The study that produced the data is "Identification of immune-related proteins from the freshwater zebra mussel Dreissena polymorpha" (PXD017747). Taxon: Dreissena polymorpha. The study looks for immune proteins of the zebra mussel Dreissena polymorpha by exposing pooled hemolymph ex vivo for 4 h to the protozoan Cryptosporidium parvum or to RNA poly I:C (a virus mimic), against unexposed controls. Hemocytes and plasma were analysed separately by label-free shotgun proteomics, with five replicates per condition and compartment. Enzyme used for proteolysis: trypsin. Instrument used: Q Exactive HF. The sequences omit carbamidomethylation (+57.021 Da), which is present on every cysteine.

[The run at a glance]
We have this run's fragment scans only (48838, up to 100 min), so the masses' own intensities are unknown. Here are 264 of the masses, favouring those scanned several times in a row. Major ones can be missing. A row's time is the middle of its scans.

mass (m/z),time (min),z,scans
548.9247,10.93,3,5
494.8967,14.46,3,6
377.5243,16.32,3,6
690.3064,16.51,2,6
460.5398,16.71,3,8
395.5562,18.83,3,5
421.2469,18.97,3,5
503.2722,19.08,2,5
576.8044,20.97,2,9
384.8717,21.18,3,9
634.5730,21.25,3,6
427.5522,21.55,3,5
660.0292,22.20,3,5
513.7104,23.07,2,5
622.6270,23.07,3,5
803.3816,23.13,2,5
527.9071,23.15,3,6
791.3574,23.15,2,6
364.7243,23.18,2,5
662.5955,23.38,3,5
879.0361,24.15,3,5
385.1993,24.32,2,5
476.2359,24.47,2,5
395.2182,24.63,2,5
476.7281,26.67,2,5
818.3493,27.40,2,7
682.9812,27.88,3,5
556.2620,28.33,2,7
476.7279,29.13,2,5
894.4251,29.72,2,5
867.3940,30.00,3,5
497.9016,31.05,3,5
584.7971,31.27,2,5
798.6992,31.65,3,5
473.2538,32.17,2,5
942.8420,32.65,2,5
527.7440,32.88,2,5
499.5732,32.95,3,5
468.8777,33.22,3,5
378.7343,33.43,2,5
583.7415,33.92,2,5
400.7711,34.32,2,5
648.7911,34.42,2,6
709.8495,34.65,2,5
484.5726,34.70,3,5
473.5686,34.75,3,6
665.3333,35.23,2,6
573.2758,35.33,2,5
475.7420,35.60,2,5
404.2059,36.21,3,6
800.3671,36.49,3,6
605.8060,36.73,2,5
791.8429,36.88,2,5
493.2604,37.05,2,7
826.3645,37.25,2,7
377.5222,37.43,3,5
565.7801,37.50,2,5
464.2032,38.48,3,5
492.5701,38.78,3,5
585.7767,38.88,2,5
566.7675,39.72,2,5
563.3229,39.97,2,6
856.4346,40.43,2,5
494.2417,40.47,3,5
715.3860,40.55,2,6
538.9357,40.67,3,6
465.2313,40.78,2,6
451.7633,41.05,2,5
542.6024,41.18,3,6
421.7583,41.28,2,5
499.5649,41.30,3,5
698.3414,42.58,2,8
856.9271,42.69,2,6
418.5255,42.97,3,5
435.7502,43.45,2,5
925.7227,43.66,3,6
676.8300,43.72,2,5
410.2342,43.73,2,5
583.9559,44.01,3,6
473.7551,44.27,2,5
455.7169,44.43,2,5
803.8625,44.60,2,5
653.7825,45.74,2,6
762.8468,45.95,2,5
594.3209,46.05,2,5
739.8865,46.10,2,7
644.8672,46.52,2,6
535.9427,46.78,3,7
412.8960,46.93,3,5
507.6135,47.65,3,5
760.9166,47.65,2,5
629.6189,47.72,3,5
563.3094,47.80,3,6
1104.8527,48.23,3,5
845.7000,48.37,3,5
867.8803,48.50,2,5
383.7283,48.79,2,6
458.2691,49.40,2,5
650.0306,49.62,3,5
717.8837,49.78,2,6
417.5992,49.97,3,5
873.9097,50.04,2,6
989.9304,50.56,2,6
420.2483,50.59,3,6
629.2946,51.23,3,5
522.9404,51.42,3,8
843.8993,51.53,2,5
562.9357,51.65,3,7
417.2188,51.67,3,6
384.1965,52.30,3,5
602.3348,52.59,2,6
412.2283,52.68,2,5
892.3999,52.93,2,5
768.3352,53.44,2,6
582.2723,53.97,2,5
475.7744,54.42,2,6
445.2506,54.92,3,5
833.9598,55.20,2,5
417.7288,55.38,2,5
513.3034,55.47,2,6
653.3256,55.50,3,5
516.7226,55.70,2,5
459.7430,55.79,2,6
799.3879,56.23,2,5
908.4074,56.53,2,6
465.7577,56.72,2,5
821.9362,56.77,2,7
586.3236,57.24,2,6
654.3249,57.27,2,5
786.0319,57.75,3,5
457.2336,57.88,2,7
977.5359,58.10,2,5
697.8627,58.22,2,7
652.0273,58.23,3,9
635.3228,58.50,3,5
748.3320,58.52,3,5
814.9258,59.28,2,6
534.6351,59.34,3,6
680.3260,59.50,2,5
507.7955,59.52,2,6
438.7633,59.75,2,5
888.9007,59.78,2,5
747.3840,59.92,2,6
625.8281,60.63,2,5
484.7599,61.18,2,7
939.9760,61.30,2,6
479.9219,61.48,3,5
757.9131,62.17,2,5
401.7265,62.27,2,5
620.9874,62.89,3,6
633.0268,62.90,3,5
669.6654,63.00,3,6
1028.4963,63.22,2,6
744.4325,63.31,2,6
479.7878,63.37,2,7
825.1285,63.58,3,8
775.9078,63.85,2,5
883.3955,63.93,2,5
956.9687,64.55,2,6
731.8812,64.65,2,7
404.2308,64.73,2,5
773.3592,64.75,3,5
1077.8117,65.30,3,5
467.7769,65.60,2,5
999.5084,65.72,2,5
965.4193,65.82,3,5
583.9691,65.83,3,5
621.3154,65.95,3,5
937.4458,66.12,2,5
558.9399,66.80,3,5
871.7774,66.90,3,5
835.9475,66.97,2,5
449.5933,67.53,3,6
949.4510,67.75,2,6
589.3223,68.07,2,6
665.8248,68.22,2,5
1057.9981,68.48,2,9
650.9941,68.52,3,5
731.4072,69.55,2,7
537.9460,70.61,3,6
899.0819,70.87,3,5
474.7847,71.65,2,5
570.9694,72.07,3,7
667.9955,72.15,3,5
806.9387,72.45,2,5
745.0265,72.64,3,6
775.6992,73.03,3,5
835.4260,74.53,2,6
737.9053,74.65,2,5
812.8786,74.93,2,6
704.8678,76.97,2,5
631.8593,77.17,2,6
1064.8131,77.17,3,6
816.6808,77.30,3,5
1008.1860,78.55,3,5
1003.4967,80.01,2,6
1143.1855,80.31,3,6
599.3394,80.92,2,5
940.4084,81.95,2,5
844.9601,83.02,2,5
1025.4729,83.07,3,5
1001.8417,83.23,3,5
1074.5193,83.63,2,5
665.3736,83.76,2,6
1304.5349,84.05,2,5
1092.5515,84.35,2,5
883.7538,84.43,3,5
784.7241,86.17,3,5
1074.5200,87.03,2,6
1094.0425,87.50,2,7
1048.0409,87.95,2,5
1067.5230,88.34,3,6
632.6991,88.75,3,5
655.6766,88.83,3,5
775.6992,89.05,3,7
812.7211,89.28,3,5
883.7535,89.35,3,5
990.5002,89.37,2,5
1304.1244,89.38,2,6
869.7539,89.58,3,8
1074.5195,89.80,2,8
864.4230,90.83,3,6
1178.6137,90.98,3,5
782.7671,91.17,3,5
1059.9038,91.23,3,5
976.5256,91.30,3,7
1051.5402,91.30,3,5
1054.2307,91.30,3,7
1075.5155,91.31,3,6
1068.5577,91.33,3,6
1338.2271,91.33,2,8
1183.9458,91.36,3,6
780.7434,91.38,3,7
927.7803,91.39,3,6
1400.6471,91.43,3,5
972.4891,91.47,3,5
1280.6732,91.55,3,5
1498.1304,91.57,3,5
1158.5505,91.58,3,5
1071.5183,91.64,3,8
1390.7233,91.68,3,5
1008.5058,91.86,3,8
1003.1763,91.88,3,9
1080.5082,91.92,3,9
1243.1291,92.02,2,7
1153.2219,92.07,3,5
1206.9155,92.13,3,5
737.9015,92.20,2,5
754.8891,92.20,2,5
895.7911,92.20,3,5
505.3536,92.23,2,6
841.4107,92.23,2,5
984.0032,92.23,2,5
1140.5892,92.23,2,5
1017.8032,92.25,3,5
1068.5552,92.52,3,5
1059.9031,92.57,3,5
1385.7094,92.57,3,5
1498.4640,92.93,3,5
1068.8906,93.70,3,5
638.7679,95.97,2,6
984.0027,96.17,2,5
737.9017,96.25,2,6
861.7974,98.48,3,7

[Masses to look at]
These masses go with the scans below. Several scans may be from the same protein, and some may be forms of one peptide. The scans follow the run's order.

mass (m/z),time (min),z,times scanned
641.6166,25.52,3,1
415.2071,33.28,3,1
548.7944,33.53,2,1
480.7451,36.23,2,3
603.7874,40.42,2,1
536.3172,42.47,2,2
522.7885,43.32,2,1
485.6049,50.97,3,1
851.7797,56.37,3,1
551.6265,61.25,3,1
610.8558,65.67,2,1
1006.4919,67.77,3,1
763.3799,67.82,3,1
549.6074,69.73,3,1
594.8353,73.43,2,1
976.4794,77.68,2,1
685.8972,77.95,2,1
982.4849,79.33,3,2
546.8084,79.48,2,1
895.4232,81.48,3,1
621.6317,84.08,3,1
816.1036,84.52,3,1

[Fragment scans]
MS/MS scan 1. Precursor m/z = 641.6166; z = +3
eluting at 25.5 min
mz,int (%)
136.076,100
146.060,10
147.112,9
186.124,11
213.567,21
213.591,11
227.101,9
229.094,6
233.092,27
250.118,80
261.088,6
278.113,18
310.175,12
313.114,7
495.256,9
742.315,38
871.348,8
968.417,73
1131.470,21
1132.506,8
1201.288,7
Peak labels: immonium Y at 136.076, y1 at 147.112, int GK at 186.124, int PE at 227.101, int NN at 229.094, a2 at 250.118, b2-NH3 at 261.088, b2 at 278.113, y2 at 310.175, y4 at 495.256, y6 at 742.315, y7 at 871.348, y8 at 968.417, y9 at 1131.470
Best hit: NYNNTGKYPESCGQYK
Confidence: very high
Could also be: none
Protein: Phosphoglucomutase (DPMN_117174, A0A9D4KQ52)

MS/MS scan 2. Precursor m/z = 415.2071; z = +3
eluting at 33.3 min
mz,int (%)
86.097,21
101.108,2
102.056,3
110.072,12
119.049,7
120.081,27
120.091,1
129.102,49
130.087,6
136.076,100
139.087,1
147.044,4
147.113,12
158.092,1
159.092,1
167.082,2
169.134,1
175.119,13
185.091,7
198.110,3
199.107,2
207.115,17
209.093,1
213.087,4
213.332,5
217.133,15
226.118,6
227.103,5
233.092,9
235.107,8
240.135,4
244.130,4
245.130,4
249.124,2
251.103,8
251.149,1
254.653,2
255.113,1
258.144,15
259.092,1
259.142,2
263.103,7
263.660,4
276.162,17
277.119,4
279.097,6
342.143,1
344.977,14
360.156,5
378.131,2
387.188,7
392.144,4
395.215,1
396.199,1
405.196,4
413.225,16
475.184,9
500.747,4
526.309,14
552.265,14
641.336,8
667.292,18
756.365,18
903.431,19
Peak labels: immonium L/I at 86.097, a1 at 101.108, immonium H at 110.072, immonium F at 120.081, y1-NH3 at 158.092, y1 at 175.119, y3-H2O++ at 198.110, y3++ at 207.115, b2-H2O at 226.118, b2-NH3 at 227.103, b2 at 244.130, y4-H2O++ at 254.653, y2-NH3 at 259.142, y4++ at 263.660, y2 at 276.162, int DPF at 360.156, int FDD at 378.131, y3-H2O at 395.215, y3-NH3 at 396.199, y3 at 413.225, int DPFD at 475.184, y8++ at 500.747, y4 at 526.309, y5 at 641.336, y6 at 756.365, y7 at 903.431
Best hit: KDPFDDIHTR
Confidence: very high
Could also be: none
Protein: Phosphoglucomutase (DPMN_117174, A0A9D4KQ52)

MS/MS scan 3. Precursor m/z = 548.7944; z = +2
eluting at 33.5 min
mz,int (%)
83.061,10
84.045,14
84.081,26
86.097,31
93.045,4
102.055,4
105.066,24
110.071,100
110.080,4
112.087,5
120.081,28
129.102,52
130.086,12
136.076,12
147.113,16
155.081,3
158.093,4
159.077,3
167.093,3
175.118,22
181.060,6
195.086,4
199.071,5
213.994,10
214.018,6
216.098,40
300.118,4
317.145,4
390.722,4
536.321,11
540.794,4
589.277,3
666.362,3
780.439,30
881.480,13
Peak labels: immonium Q-NH3 at 84.045, immonium K-NH3 at 84.081, immonium F at 120.081, y1-H2O at 129.102, y1-NH3 at 130.086, y1 at 147.113, b2-NH3 at 199.071, b2 at 216.098, b3-NH3 at 300.118, b3 at 317.145, y7++ at 390.722, y5 at 536.321, y6-NH3 at 666.362, y7 at 780.439, y8 at 881.480
Best hit: SQTPFGGFKK
Confidence: high
Could also be: none
Protein: Aldehyde dehydrogenase domain-containing protein (DPMN_112448, A0A9D4QQN1)

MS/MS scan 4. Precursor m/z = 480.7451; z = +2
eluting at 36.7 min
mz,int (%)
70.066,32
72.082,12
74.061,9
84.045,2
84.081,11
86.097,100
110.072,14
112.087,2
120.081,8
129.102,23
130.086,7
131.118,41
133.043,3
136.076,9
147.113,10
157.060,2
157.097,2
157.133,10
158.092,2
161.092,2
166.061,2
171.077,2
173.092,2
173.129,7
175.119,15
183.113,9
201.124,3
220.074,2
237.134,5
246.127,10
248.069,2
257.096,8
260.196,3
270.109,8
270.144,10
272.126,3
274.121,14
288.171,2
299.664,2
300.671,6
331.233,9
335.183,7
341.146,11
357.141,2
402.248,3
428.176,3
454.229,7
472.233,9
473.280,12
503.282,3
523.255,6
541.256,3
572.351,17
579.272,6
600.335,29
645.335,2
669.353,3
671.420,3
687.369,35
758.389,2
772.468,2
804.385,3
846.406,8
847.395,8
Peak labels: immonium P at 70.066, immonium K-NH3 at 84.081, immonium L/I at 86.097, y1-H2O at 129.102, y1-NH3 at 130.086, immonium C(cam) at 133.043, y1 at 147.113, int CS-CO at 220.074, a2 at 246.127, int CS at 248.069, y2 at 260.196, int PGD at 270.109, b2 at 274.121, y6++ at 300.671, y3 at 331.233, y7-H2O++ at 335.183, int PGDA at 341.146, int SPGD at 357.141, int PGDAL at 454.229, prec-NH3++ at 472.233, y5 at 503.282, y6 at 600.335, y7-H2O at 669.353, y7 at 687.369, y8 at 847.395
Best hit: LCSPGDALK
Confidence: very high
Could also be: none
Protein: non-specific serine/threonine protein kinase (DPMN_004239, A0A9D4MPZ4)

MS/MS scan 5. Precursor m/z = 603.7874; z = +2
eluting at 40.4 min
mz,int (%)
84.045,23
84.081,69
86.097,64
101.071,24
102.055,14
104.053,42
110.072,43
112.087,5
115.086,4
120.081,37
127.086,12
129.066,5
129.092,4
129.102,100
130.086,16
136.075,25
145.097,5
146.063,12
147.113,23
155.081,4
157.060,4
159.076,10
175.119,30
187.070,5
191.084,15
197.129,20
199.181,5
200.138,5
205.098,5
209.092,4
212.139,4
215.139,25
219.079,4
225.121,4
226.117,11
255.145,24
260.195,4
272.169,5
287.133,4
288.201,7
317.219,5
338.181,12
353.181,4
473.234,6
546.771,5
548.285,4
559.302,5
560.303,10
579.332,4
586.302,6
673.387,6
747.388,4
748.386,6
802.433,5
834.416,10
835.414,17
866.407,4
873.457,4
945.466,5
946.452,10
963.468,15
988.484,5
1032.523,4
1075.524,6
Peak labels: immonium E-H2O at 84.045, immonium K-NH3 at 84.081, immonium L/I at 86.097, immonium E at 102.055, immonium M at 104.053, y1-H2O at 129.102, y1-NH3 at 130.086, y1 at 147.113, a2 at 191.084, b2 at 219.079, y2 at 260.195, y3 at 317.219, y5 at 560.303, y6 at 673.387, y7 at 802.433, y8 at 873.457, y9 at 988.484, y10 at 1075.524
Best hit: MSDAEINEGLK
Confidence: very high
Could also be: none
Protein: non-specific serine/threonine protein kinase (DPMN_004239, A0A9D4MPZ4)

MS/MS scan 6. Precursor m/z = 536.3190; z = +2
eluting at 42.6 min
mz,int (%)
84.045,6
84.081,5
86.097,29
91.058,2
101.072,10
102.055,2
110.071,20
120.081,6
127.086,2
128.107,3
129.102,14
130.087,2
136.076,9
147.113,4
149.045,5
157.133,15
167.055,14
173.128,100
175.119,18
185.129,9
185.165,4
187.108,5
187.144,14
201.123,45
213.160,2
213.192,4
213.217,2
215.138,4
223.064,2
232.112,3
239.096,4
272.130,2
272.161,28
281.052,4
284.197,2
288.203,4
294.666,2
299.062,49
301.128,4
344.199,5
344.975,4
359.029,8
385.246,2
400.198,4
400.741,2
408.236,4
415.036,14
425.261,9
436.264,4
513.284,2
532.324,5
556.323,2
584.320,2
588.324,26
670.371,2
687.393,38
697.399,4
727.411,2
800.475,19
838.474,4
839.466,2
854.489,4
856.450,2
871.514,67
Peak labels: immonium L/I at 86.097, immonium H at 110.071, immonium Y at 136.076, int AI-CO at 157.133, a2 at 173.128, y1 at 175.119, int AI at 185.129, int IV-CO at 185.165, b2 at 201.123, int IV at 213.160, b3 at 272.161, int VAI at 284.197, y2 at 288.203, y4++ at 294.666, int YH at 301.128, y5++ at 344.199, b4 at 385.246, int VYH at 400.198, y6++ at 400.741, y3-NH3 at 408.236, y3 at 425.261, y7++ at 436.264, int IVYH at 513.284, y4 at 588.324, y5-NH3 at 670.371, y5 at 687.393, y6 at 800.475, y7-NH3 at 854.489, y7 at 871.514
Best hit: TVAIVYHIR
Confidence: very high
Could also be: none
Protein: Sushi domain-containing protein (DPMN_100300, A0A9D4LH93)

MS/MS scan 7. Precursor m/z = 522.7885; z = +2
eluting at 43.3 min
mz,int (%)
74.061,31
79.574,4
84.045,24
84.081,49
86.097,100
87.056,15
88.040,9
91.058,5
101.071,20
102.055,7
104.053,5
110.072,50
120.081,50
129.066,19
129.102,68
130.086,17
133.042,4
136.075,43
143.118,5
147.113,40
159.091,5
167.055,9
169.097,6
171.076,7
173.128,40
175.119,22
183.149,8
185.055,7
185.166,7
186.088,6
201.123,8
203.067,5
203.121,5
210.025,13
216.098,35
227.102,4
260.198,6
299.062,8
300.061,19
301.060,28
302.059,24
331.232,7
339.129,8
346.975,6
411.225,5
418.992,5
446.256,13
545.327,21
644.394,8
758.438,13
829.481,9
Peak labels: a1 at 74.061, immonium K-NH3 at 84.081, immonium L/I at 86.097, immonium N at 87.056, immonium D at 88.040, y1-H2O at 129.102, y1-NH3 at 130.086, y1 at 147.113, b2 at 216.098, y2 at 260.198, y3 at 331.232, y4 at 446.256, y5 at 545.327, y6 at 644.394, y7 at 758.438, y8 at 829.481
Best hit: TNANVVDALK
Confidence: very high
Could also be: none
Protein: a variant or close relative of C1q domain-containing protein (DPMN_133667, A0A9D4FXG6)

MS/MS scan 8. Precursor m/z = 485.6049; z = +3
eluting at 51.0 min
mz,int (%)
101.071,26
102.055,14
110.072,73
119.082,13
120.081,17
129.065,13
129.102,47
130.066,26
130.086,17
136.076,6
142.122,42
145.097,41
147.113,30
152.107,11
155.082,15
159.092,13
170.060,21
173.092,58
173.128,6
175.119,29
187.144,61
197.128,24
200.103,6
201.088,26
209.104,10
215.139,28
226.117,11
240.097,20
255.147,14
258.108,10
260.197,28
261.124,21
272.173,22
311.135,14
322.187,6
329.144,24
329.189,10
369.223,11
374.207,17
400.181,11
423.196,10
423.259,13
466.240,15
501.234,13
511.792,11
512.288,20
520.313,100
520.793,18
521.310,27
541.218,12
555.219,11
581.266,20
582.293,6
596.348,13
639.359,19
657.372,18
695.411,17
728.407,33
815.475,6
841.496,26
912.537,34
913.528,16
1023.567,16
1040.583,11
Peak labels: immonium Q at 101.071, immonium E at 102.055, immonium H at 110.072, y1-H2O at 129.102, y1-NH3 at 130.086, immonium Y at 136.076, int TA-CO at 145.097, y1 at 147.113, int TA-H2O at 155.082, int TA at 173.092, a2 at 187.144, b2-H2O at 197.128, int QA at 200.103, int AE at 201.088, int AH at 209.104, b2 at 215.139, int EQ-H2O at 240.097, int EQ at 258.108, y2 at 260.197, int PY at 261.124, int AEQ-H2O at 311.135, int LAH at 322.187, int AEQ at 329.144, y5++ at 329.189, int PYL at 374.207, int AEQA at 400.181, y3 at 423.259, y9-NH3++ at 512.288, y4 at 520.313, y9++ at 520.793, y5 at 657.372, y6 at 728.407, y7 at 841.496, y8 at 912.537, y9-NH3 at 1023.567, y9 at 1040.583
Best hit: ITAEQALAHPYLK
Confidence: very high
Could also be: none
Protein: mitogen-activated protein kinase (DPMN_122133, A0A9D4JU70)

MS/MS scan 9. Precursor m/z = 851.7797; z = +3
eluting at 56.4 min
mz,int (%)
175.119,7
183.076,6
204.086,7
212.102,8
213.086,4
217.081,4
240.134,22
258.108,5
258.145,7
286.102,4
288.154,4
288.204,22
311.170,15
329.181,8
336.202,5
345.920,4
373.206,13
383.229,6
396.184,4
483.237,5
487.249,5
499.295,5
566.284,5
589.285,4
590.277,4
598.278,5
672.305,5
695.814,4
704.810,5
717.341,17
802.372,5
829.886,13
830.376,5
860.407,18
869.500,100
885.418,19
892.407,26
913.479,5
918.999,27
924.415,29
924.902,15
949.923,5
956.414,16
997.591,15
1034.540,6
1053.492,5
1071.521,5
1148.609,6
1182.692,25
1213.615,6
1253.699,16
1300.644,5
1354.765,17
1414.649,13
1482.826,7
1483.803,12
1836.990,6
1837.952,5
Peak labels: y1 at 175.119, int ES at 217.081, b2-H2O at 240.134, b2 at 258.145, int PAWQ at 483.237, b5 at 487.249, y8++ at 499.295, b7 at 717.341, y7 at 869.500, b9 at 885.418, y16++ at 918.999, y8 at 997.591, b10-H2O at 1053.492, b10 at 1071.521, y21++ at 1148.609, y10 at 1182.692, y11 at 1253.699, y12 at 1354.765, y13 at 1482.826, y16 at 1836.990
Best hit: KESAATEPAWQTAGQKPGLQIWR
Confidence: very high
Could also be: none
Protein: a variant or close relative of Actin-modulator (DPMN_121119, A0A9D4GPX7)

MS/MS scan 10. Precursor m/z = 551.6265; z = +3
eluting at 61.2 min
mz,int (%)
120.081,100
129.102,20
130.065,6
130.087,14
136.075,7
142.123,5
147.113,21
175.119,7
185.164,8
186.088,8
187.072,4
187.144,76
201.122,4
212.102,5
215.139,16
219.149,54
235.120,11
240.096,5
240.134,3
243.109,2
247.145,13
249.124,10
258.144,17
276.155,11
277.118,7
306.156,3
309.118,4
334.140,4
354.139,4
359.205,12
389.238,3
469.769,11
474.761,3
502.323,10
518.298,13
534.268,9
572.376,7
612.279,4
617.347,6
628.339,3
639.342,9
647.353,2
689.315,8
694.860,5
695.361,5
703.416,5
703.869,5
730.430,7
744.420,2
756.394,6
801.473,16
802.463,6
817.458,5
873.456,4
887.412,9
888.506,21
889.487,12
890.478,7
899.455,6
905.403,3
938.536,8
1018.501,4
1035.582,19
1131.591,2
Peak labels: immonium F at 120.081, y1-H2O at 129.102, y1-NH3 at 130.087, y1 at 147.113, int AN at 186.088, int EG at 187.072, int NP at 212.102, a2 at 219.149, int PH at 235.120, int GAN at 243.109, b2 at 247.145, int FE-CO at 249.124, y2-H2O at 258.144, y2 at 276.155, int FE at 277.118, int PHA at 306.156, int FEG at 334.140, y3 at 389.238, y8++ at 469.769, y4 at 502.323, y9++ at 518.298, int PHAID at 534.268, y5 at 617.347, y12++ at 639.342, int PHAIDL at 647.353, y13-H2O++ at 694.860, y13-NH3++ at 695.361, y13++ at 703.869, y6 at 730.430, y7 at 801.473, y8 at 938.536, b10-H2O at 1018.501, y9 at 1035.582
Best hit: VFEGANPHAIDLLEK
Confidence: very high
Could also be: none
Protein: mitogen-activated protein kinase (DPMN_122133, A0A9D4JU70)
Likely interfering peptide: VRWWQPLSQDPSR [z=3] - y1 at 175.119, y3 at 359.205, b4 at 628.339, b5 at 756.394, y8 at 899.455

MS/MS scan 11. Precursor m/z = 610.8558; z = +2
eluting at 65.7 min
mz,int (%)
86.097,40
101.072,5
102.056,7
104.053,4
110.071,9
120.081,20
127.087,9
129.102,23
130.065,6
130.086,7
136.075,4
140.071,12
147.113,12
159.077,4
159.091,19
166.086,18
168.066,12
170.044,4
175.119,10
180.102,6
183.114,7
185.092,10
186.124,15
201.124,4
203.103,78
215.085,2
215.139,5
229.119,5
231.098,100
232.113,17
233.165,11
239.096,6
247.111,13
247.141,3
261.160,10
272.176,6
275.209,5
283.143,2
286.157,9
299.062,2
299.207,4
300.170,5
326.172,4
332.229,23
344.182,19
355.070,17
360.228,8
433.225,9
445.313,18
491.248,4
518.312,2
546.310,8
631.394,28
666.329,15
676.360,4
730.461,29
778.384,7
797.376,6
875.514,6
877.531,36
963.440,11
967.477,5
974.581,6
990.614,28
Peak labels: immonium L/I at 86.097, immonium E at 102.056, immonium F at 120.081, y1-H2O at 129.102, y1-NH3 at 130.086, y1 at 147.113, immonium W at 159.091, int GK at 186.124, a2 at 203.103, b2 at 231.098, int LF-CO at 233.165, int LF at 261.160, int WI-CO at 272.176, y2 at 275.209, int VW at 286.157, int IGK at 299.207, int WI at 300.170, b3-H2O at 326.172, y3 at 332.229, b3 at 344.182, int LFV at 360.228, int FVW at 433.225, y4 at 445.313, b4 at 491.248, int LFVW at 546.310, y5 at 631.394, y6 at 730.461, y7 at 877.531, y8 at 990.614
Best hit: TELFVWIGKK
Confidence: very high
Could also be: none
Protein: Actin-modulator (DPMN_121119, A0A9D4GPX7)

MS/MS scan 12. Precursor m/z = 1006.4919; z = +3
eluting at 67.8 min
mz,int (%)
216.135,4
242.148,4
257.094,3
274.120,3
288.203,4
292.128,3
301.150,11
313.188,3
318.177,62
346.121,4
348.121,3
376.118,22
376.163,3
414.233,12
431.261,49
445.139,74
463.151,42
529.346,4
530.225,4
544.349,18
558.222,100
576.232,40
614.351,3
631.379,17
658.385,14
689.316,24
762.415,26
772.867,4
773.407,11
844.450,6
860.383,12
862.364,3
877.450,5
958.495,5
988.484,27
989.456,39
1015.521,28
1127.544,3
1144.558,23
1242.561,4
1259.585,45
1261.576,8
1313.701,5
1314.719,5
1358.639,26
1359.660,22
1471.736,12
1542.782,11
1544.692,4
Peak labels: b2 at 274.120, y2 at 288.203, int IQA at 313.188, y4 at 529.346, y5 at 658.385, b13++ at 772.867, y6 at 773.407, y7 at 844.450, y8 at 958.495, y9 at 1015.521, y10-NH3 at 1127.544, y10 at 1144.558, y11-NH3 at 1242.561, y11 at 1259.585, y12 at 1358.639, y13 at 1471.736, y14 at 1542.782
Best hit: WSKNETDNKEIQALVDEGNADELQLR via the M+2 peak
Confidence: low
Could also be: WSKN[Deamidated]ETDNKEIQALVDEGNADELQLR via the M+1 peak, very low; WSKNETDN[Deamidated]KEIQALVDEGNADELQLR via the M+1 peak, very low
Deamidation and a 13C precursor both add about 1 Da.
Protein: Phosphoglucomutase (DPMN_117174, A0A9D4KQ52)

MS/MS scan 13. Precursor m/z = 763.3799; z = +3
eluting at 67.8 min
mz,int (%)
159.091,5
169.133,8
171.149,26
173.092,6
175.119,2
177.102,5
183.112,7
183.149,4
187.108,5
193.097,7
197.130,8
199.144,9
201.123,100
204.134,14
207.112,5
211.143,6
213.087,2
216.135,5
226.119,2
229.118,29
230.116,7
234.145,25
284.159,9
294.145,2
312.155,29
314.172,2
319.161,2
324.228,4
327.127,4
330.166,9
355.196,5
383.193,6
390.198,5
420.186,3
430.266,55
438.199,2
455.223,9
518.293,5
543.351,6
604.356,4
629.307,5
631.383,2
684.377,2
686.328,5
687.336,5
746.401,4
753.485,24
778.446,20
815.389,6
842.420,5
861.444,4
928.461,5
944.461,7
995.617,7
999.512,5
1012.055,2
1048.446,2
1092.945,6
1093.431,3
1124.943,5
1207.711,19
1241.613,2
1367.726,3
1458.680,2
Peak labels: int PV-CO at 169.133, int TA at 173.092, int PL-CO at 183.149, int VS at 187.108, int PV at 197.130, a2 at 201.123, int PL at 211.143, int PD at 213.087, y2-H2O at 216.135, b2 at 229.118, int TAG at 230.116, y2 at 234.145, int PVS at 284.159, b3-H2O at 312.155, int PLL at 324.228, int PDN at 327.127, b3 at 330.166, b4-H2O at 383.193, y4 at 430.266, int PDNK at 455.223, y5 at 543.351, y11++ at 604.356, y12++ at 684.377, y7 at 753.485, y15++ at 842.420, y17++ at 944.461, y9 at 995.617, y11 at 1207.711, y12 at 1367.726
Best hit: DLTAGFDNSCPDNKPLLPVSK
Confidence: very high
Could also be: none
Protein: Phosphoglucomutase (DPMN_117174, A0A9D4KQ52)

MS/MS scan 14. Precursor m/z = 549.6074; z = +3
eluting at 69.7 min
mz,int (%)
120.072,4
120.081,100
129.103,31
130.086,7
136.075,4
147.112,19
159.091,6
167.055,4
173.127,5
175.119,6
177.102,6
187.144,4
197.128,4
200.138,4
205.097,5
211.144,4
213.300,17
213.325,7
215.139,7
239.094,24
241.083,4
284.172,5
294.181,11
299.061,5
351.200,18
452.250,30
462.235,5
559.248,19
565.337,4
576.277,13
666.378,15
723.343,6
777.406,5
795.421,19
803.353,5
Peak labels: immonium F at 120.081, y1-H2O at 129.103, y1-NH3 at 130.086, y1 at 147.112, int GF-CO at 177.102, int TL-CO at 187.144, int TL-H2O at 197.128, int GF at 205.097, int TL at 215.139, y2 at 294.181, y3 at 351.200, y4 at 452.250, b4 at 462.235, b5-NH3 at 559.248, y5 at 565.337, b5 at 576.277, y6 at 666.378, b6 at 723.343, y7-H2O at 777.406, y7 at 795.421
Best hit: KEGFNFEETLTGFK
Confidence: very high
Could also be: none
Protein: Phosphoglucomutase (DPMN_117174, A0A9D4KQ52)

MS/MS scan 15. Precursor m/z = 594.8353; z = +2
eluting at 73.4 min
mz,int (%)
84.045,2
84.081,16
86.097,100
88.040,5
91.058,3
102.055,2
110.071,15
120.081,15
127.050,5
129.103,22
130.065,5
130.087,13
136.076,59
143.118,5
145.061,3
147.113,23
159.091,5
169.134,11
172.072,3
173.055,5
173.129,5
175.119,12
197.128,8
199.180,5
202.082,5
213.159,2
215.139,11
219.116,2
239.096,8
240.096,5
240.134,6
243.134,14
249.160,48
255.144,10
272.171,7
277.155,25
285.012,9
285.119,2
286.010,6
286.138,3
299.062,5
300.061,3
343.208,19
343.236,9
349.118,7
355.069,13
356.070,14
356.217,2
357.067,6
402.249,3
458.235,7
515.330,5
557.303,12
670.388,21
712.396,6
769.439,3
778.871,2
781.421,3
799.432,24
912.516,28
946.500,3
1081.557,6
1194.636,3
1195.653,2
Peak labels: immonium E-H2O at 84.045, immonium L/I at 86.097, immonium D at 88.040, immonium E at 102.055, immonium Y at 136.076, y1 at 175.119, int IV at 213.159, int LE-CO at 215.139, int LE at 243.134, a2 at 249.160, y2-NH3 at 255.144, y2 at 272.171, b2 at 277.155, int VDA at 286.138, y3 at 343.208, int LLE at 356.217, y4 at 458.235, y5 at 557.303, y6 at 670.388, y7-H2O at 781.421, y7 at 799.432, y8 at 912.516
Best hit: YLLEIVDAPR
Confidence: very high
Could also be: none
Protein: Ig-like domain-containing protein (DPMN_147648, A0A9D4FE31)

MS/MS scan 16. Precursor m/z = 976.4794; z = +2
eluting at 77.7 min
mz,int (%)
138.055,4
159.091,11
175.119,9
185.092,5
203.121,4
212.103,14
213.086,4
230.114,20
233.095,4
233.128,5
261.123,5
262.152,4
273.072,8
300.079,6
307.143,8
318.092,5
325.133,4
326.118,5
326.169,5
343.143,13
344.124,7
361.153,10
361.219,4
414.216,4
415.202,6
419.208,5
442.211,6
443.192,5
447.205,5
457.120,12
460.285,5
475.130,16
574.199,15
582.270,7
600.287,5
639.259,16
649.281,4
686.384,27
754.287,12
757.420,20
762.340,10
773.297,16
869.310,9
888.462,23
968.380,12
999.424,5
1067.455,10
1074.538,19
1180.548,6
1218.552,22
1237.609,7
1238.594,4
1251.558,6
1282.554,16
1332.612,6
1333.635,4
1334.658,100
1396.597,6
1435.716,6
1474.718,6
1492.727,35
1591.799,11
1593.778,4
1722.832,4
Peak labels: immonium W at 159.091, y1 at 175.119, b2-H2O at 212.103, b2-NH3 at 213.086, b2 at 230.114, int TM at 233.095, int PY-CO at 233.128, int PY at 261.123, y2 at 262.152, int PEV at 326.169, b3-H2O at 343.143, b3-NH3 at 344.124, b3 at 361.153, y3 at 361.219, b4-H2O at 442.211, b4-NH3 at 443.192, int PYW at 447.205, y4 at 460.285, b6-H2O at 600.287, int PYWMA at 649.281, y6 at 686.384, y7 at 757.420, y8 at 888.462, y9 at 1074.538, y10 at 1237.609, y11 at 1334.658, y12 at 1435.716, y13-H2O at 1474.718, y13 at 1492.727, y14 at 1591.799, y15 at 1722.832
Best hit: QTMVGTPYWMAPEVVSR
Confidence: high
Could also be: none
Protein: non-specific serine/threonine protein kinase (DPMN_004239, A0A9D4MPZ4)
Likely interfering peptide: VTWGLNPWTSYNDM[Oxidation]PR [z=2] - y3 at 419.208, y8 at 999.424, y10 at 1282.554, y11 at 1396.597

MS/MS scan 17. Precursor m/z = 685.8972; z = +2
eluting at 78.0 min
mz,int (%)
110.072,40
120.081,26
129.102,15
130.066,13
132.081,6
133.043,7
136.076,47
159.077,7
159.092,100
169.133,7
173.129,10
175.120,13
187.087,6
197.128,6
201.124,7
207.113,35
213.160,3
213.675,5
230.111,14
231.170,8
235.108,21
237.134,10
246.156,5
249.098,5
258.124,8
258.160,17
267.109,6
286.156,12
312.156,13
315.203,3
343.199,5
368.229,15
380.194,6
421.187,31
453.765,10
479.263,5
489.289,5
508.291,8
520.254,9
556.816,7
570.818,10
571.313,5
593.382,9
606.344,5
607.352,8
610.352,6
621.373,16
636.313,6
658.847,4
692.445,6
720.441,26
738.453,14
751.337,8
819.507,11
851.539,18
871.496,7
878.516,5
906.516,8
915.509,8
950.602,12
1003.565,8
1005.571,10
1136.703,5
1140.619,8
Peak labels: immonium H at 110.072, immonium Y at 136.076, immonium W at 159.092, a2 at 207.113, y2-H2O at 213.160, y2 at 231.170, b2 at 235.108, int HV at 237.134, int EH-H2O at 249.098, int AW at 258.124, int WV-CO at 258.160, int EH at 267.109, int WV at 286.156, y3 at 368.229, int LEH at 380.194, b3 at 421.187, y4-H2O at 479.263, int KLEH at 508.291, b4 at 520.254, b9++ at 570.818, y5 at 610.352, y6-H2O at 720.441, y6 at 738.453, y7 at 851.539, y8 at 950.602, b8 at 1003.565, b9 at 1140.619
Best hit: YAWVLKLEHVL
Confidence: very high
Could also be: none
Protein: alpha-L-fucosidase (DPMN_005267, A0A9D4RWN6)

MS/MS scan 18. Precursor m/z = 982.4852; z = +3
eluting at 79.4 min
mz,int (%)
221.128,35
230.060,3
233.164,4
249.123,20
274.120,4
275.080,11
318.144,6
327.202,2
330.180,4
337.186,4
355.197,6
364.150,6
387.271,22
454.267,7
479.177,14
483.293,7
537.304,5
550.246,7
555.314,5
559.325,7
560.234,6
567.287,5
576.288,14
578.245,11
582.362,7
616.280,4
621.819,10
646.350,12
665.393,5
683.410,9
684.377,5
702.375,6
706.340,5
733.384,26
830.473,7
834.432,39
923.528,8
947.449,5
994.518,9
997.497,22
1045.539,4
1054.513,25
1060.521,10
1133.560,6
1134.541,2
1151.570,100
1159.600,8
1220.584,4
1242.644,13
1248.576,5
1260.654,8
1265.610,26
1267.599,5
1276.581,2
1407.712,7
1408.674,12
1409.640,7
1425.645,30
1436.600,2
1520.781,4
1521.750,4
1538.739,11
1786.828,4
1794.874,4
Peak labels: a2 at 221.128, b2 at 249.123, int IC at 274.120, int CN at 275.080, int PGY at 318.144, int PGSI at 355.197, b3 at 364.150, y3 at 387.271, int PGSIV at 454.267, b4 at 479.177, int PGSIVT at 555.314, y5 at 559.325, b5-H2O at 560.234, y11-H2O++ at 567.287, y11++ at 576.288, b5 at 578.245, b12-H2O++ at 621.819, y6 at 646.350, b6 at 706.340, y7 at 733.384, y8 at 834.432, b9 at 947.449, y9 at 997.497, y10 at 1054.513, b10 at 1060.521, y11-H2O at 1133.560, y11-NH3 at 1134.541, y11 at 1151.570, b11 at 1159.600, b12-H2O at 1242.644, y12-NH3 at 1248.576, b12 at 1260.654, y12 at 1265.610, b13 at 1407.712, y13 at 1425.645, y14 at 1538.739, y16 at 1786.828, b16 at 1794.874
Best hit: TFDDVKPGSIVTFICNPGYTSSGDLVR
Confidence: very high
Could also be: none
Protein: Sushi domain-containing protein (DPMN_100300, A0A9D4LH93)

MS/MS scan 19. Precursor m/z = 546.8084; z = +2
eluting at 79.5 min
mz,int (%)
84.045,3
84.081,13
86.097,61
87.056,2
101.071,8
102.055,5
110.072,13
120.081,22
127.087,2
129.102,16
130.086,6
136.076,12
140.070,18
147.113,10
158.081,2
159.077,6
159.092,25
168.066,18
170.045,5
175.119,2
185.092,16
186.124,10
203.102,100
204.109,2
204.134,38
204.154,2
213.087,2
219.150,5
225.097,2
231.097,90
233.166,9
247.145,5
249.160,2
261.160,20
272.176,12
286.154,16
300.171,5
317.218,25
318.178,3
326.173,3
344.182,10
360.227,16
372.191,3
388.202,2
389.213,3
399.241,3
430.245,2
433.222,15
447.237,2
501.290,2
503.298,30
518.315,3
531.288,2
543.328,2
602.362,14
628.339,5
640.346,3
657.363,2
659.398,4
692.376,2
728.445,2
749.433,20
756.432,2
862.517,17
Relative to scan 11, the neutral mass is about 128.09 Da lighter. The peaks in common include scan 11's b2, b3 and y1. Moved by the same mass: that scan's y3 to 204.134 (y2 here), y4 to 317.218 (y3 here), y5 to 503.298 (y4 here), y6 to 602.362 (y5 here), y7 to 749.433 (y6 here).
Peak labels: immonium E-H2O at 84.045, immonium K-NH3 at 84.081, immonium L/I at 86.097, immonium E at 102.055, immonium F at 120.081, y1-H2O at 129.102, y1-NH3 at 130.086, y1 at 147.113, immonium W at 159.092, y2-H2O at 186.124, a2 at 203.102, y2 at 204.134, b2-H2O at 213.087, int FV-CO at 219.150, b2 at 231.097, int LF-CO at 233.166, int FV at 247.145, int LF at 261.160, int WI-CO at 272.176, int VW at 286.154, int WI at 300.171, y3 at 317.218, b3-H2O at 326.173, b3 at 344.182, int LFV at 360.227, int VWI at 399.241, int FVW at 433.222, y4 at 503.298, y5 at 602.362, y6 at 749.433, y7 at 862.517
Best hit: TELFVWIGK
Confidence: very high
Could also be: none
Protein: Actin-modulator (DPMN_121119, A0A9D4GPX7)

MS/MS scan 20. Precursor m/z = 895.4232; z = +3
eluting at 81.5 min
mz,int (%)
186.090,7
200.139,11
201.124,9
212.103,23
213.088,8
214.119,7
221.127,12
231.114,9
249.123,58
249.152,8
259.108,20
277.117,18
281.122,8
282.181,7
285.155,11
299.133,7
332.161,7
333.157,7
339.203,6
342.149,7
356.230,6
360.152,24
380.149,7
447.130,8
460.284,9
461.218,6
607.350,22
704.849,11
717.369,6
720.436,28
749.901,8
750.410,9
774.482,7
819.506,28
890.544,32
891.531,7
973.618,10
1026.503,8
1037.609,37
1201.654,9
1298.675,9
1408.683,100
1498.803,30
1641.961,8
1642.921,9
Peak labels: int AK at 200.139, int NP at 212.103, a2 at 249.123, b2-H2O at 259.108, b2 at 277.117, int PNS-H2O at 281.122, int PNS at 299.133, int FNA at 333.157, b3-H2O at 360.152, int NCDG at 447.130, y4 at 460.284, y5 at 607.350, y6 at 720.436, y13++ at 749.901, y13++ M+1 at 750.410, y7 at 819.506, y8 at 890.544, y9 at 1037.609, y13 at 1498.803
Best hit: EFTFTNCDGNPNSYFAVLFNAKK
Confidence: high
Could also be: none
Protein: Sushi domain-containing protein (DPMN_100300, A0A9D4LH93)

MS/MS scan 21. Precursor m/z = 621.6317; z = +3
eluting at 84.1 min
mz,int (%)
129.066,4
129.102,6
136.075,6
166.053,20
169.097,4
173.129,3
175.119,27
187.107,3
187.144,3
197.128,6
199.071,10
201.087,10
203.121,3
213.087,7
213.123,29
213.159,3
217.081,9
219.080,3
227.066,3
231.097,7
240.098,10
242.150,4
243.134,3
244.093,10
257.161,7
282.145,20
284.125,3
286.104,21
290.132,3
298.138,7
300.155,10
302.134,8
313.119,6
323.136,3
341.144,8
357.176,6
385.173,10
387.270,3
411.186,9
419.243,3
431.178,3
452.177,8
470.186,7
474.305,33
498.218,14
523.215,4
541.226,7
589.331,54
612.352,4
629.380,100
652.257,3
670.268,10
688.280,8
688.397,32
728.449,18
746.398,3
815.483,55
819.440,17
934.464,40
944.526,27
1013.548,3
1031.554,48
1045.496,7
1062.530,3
Peak labels: y1 at 175.119, b2-H2O at 240.098, y2-NH3 at 257.161, int TEA-H2O at 284.125, int TEA at 302.134, b3-H2O at 341.144, int LQD at 357.176, y3 at 387.270, int TEAE at 431.178, b4-H2O at 470.186, y4 at 474.305, b5-H2O at 541.226, y5 at 589.331, b6-H2O at 670.268, b6 at 688.280, y6 at 688.397, y7 at 819.440, y8 at 934.464, y9-NH3 at 1045.496, y9 at 1062.530
Best hit: EQTEAELQDMVDSIVR
Confidence: very high
Could also be: none
Protein: Phosphoglucomutase (DPMN_117174, A0A9D4KQ52)

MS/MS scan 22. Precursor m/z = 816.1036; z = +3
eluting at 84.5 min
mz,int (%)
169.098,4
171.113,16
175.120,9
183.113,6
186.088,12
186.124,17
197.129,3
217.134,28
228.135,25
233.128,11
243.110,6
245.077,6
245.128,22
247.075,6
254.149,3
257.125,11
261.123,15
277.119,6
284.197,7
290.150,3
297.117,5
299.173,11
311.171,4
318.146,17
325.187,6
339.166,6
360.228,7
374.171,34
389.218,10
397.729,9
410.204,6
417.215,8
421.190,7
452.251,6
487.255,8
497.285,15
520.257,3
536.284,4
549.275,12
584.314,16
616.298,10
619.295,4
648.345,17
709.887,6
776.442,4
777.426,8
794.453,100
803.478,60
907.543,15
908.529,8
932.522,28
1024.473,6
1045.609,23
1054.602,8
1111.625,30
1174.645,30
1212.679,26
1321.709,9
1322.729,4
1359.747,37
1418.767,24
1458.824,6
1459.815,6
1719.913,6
Peak labels: b2 at 171.113, int NAA at 257.125, b3 at 284.197, int LNA at 299.173, int GPY at 318.146, y3 at 360.228, y7-NH3++ at 389.218, y7++ at 397.729, int GPYV at 417.215, b5-NH3 at 452.251, y4 at 497.285, int PLSHN at 549.275, y5 at 584.314, int PLSHNV at 648.345, y7-H2O at 776.442, y7-NH3 at 777.426, y7 at 794.453, y8 at 907.543, y9 at 1054.602, y10 at 1111.625, y11 at 1212.679, y12 at 1359.747, y13 at 1458.824, y13 M+1 at 1459.815
Best hit: GILNAAMGPYVFTGFIPLSHNVK
Confidence: very high
Could also be: none
Protein: Sushi domain-containing protein (DPMN_100300, A0A9D4LH93)

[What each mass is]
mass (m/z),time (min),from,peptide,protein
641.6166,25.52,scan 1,NYNNTGKYPESCGQYK,Phosphoglucomutase (A0A9D4KQ52)
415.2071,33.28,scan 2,KDPFDDIHTR,Phosphoglucomutase (A0A9D4KQ52)
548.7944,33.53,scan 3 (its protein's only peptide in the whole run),SQTPFGGFKK,Aldehyde dehydrogenase domain-containing protein (A0A9D4QQN1) (rests on one peptide)
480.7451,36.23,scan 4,LCSPGDALK,non-specific serine/threonine protein kinase (A0A9D4MPZ4)
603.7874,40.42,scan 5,MSDAEINEGLK,non-specific serine/threonine protein kinase (A0A9D4MPZ4)
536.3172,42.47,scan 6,TVAIVYHIR,Sushi domain-containing protein (A0A9D4LH93)
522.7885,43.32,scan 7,TNANVVDALK,a variant or close relative of C1q domain-containing protein (A0A9D4FXG6)
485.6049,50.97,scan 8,ITAEQALAHPYLK,mitogen-activated protein kinase (A0A9D4JU70)
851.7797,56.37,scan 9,KESAATEPAWQTAGQKPGLQIWR,a variant or close relative of Actin-modulator (A0A9D4GPX7)
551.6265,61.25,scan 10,VFEGANPHAIDLLEK,mitogen-activated protein kinase (A0A9D4JU70)
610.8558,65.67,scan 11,TELFVWIGKK,Actin-modulator (A0A9D4GPX7)
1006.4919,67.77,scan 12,WSKNETDNKEIQALVDEGNADELQLR via the M+2 peak (uncertain),Phosphoglucomutase (A0A9D4KQ52)
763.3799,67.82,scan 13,DLTAGFDNSCPDNKPLLPVSK,Phosphoglucomutase (A0A9D4KQ52)
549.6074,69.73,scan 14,KEGFNFEETLTGFK,Phosphoglucomutase (A0A9D4KQ52)
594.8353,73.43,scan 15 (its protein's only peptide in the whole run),YLLEIVDAPR,Ig-like domain-containing protein (A0A9D4FE31) (rests on one peptide)
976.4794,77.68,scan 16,QTMVGTPYWMAPEVVSR,non-specific serine/threonine protein kinase (A0A9D4MPZ4)
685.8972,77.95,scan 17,YAWVLKLEHVL,alpha-L-fucosidase (A0A9D4RWN6)
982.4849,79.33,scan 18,TFDDVKPGSIVTFICNPGYTSSGDLVR,Sushi domain-containing protein (A0A9D4LH93)
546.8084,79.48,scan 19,TELFVWIGK,Actin-modulator (A0A9D4GPX7)
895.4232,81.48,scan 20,EFTFTNCDGNPNSYFAVLFNAKK,Sushi domain-containing protein (A0A9D4LH93)
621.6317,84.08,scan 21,EQTEAELQDMVDSIVR,Phosphoglucomutase (A0A9D4KQ52)
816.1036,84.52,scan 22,GILNAAMGPYVFTGFIPLSHNVK,Sushi domain-containing protein (A0A9D4LH93)

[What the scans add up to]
- Scans 1, 2, 12, 13, 14 and 21: 6 peptides of Phosphoglucomutase (DPMN_117174, A0A9D4KQ52). These scans cover residues 16-41, 204-213, 449-462, 558-573, 579-599 and 642-657 of its 672 residues.
- Scans 4, 5 and 16: 3 peptides of non-specific serine/threonine protein kinase (DPMN_004239, A0A9D4MPZ4). These scans cover residues 188-198, 200-208 and 365-381 of its 486 residues.
- Scans 6, 18, 20 and 22: 4 peptides of Sushi domain-containing protein (DPMN_100300, A0A9D4LH93). These scans cover residues 83-91, 411-433, 445-467 and 550-576 of its 611 residues.
- Scans 8 and 10: 2 peptides of mitogen-activated protein kinase (DPMN_122133, A0A9D4JU70). These scans cover residues 276-290 and 300-312 of its 360 residues.
- Scans 9, 11 and 19: 3 peptides of Actin-modulator (DPMN_121119, A0A9D4GPX7) or of its close relatives.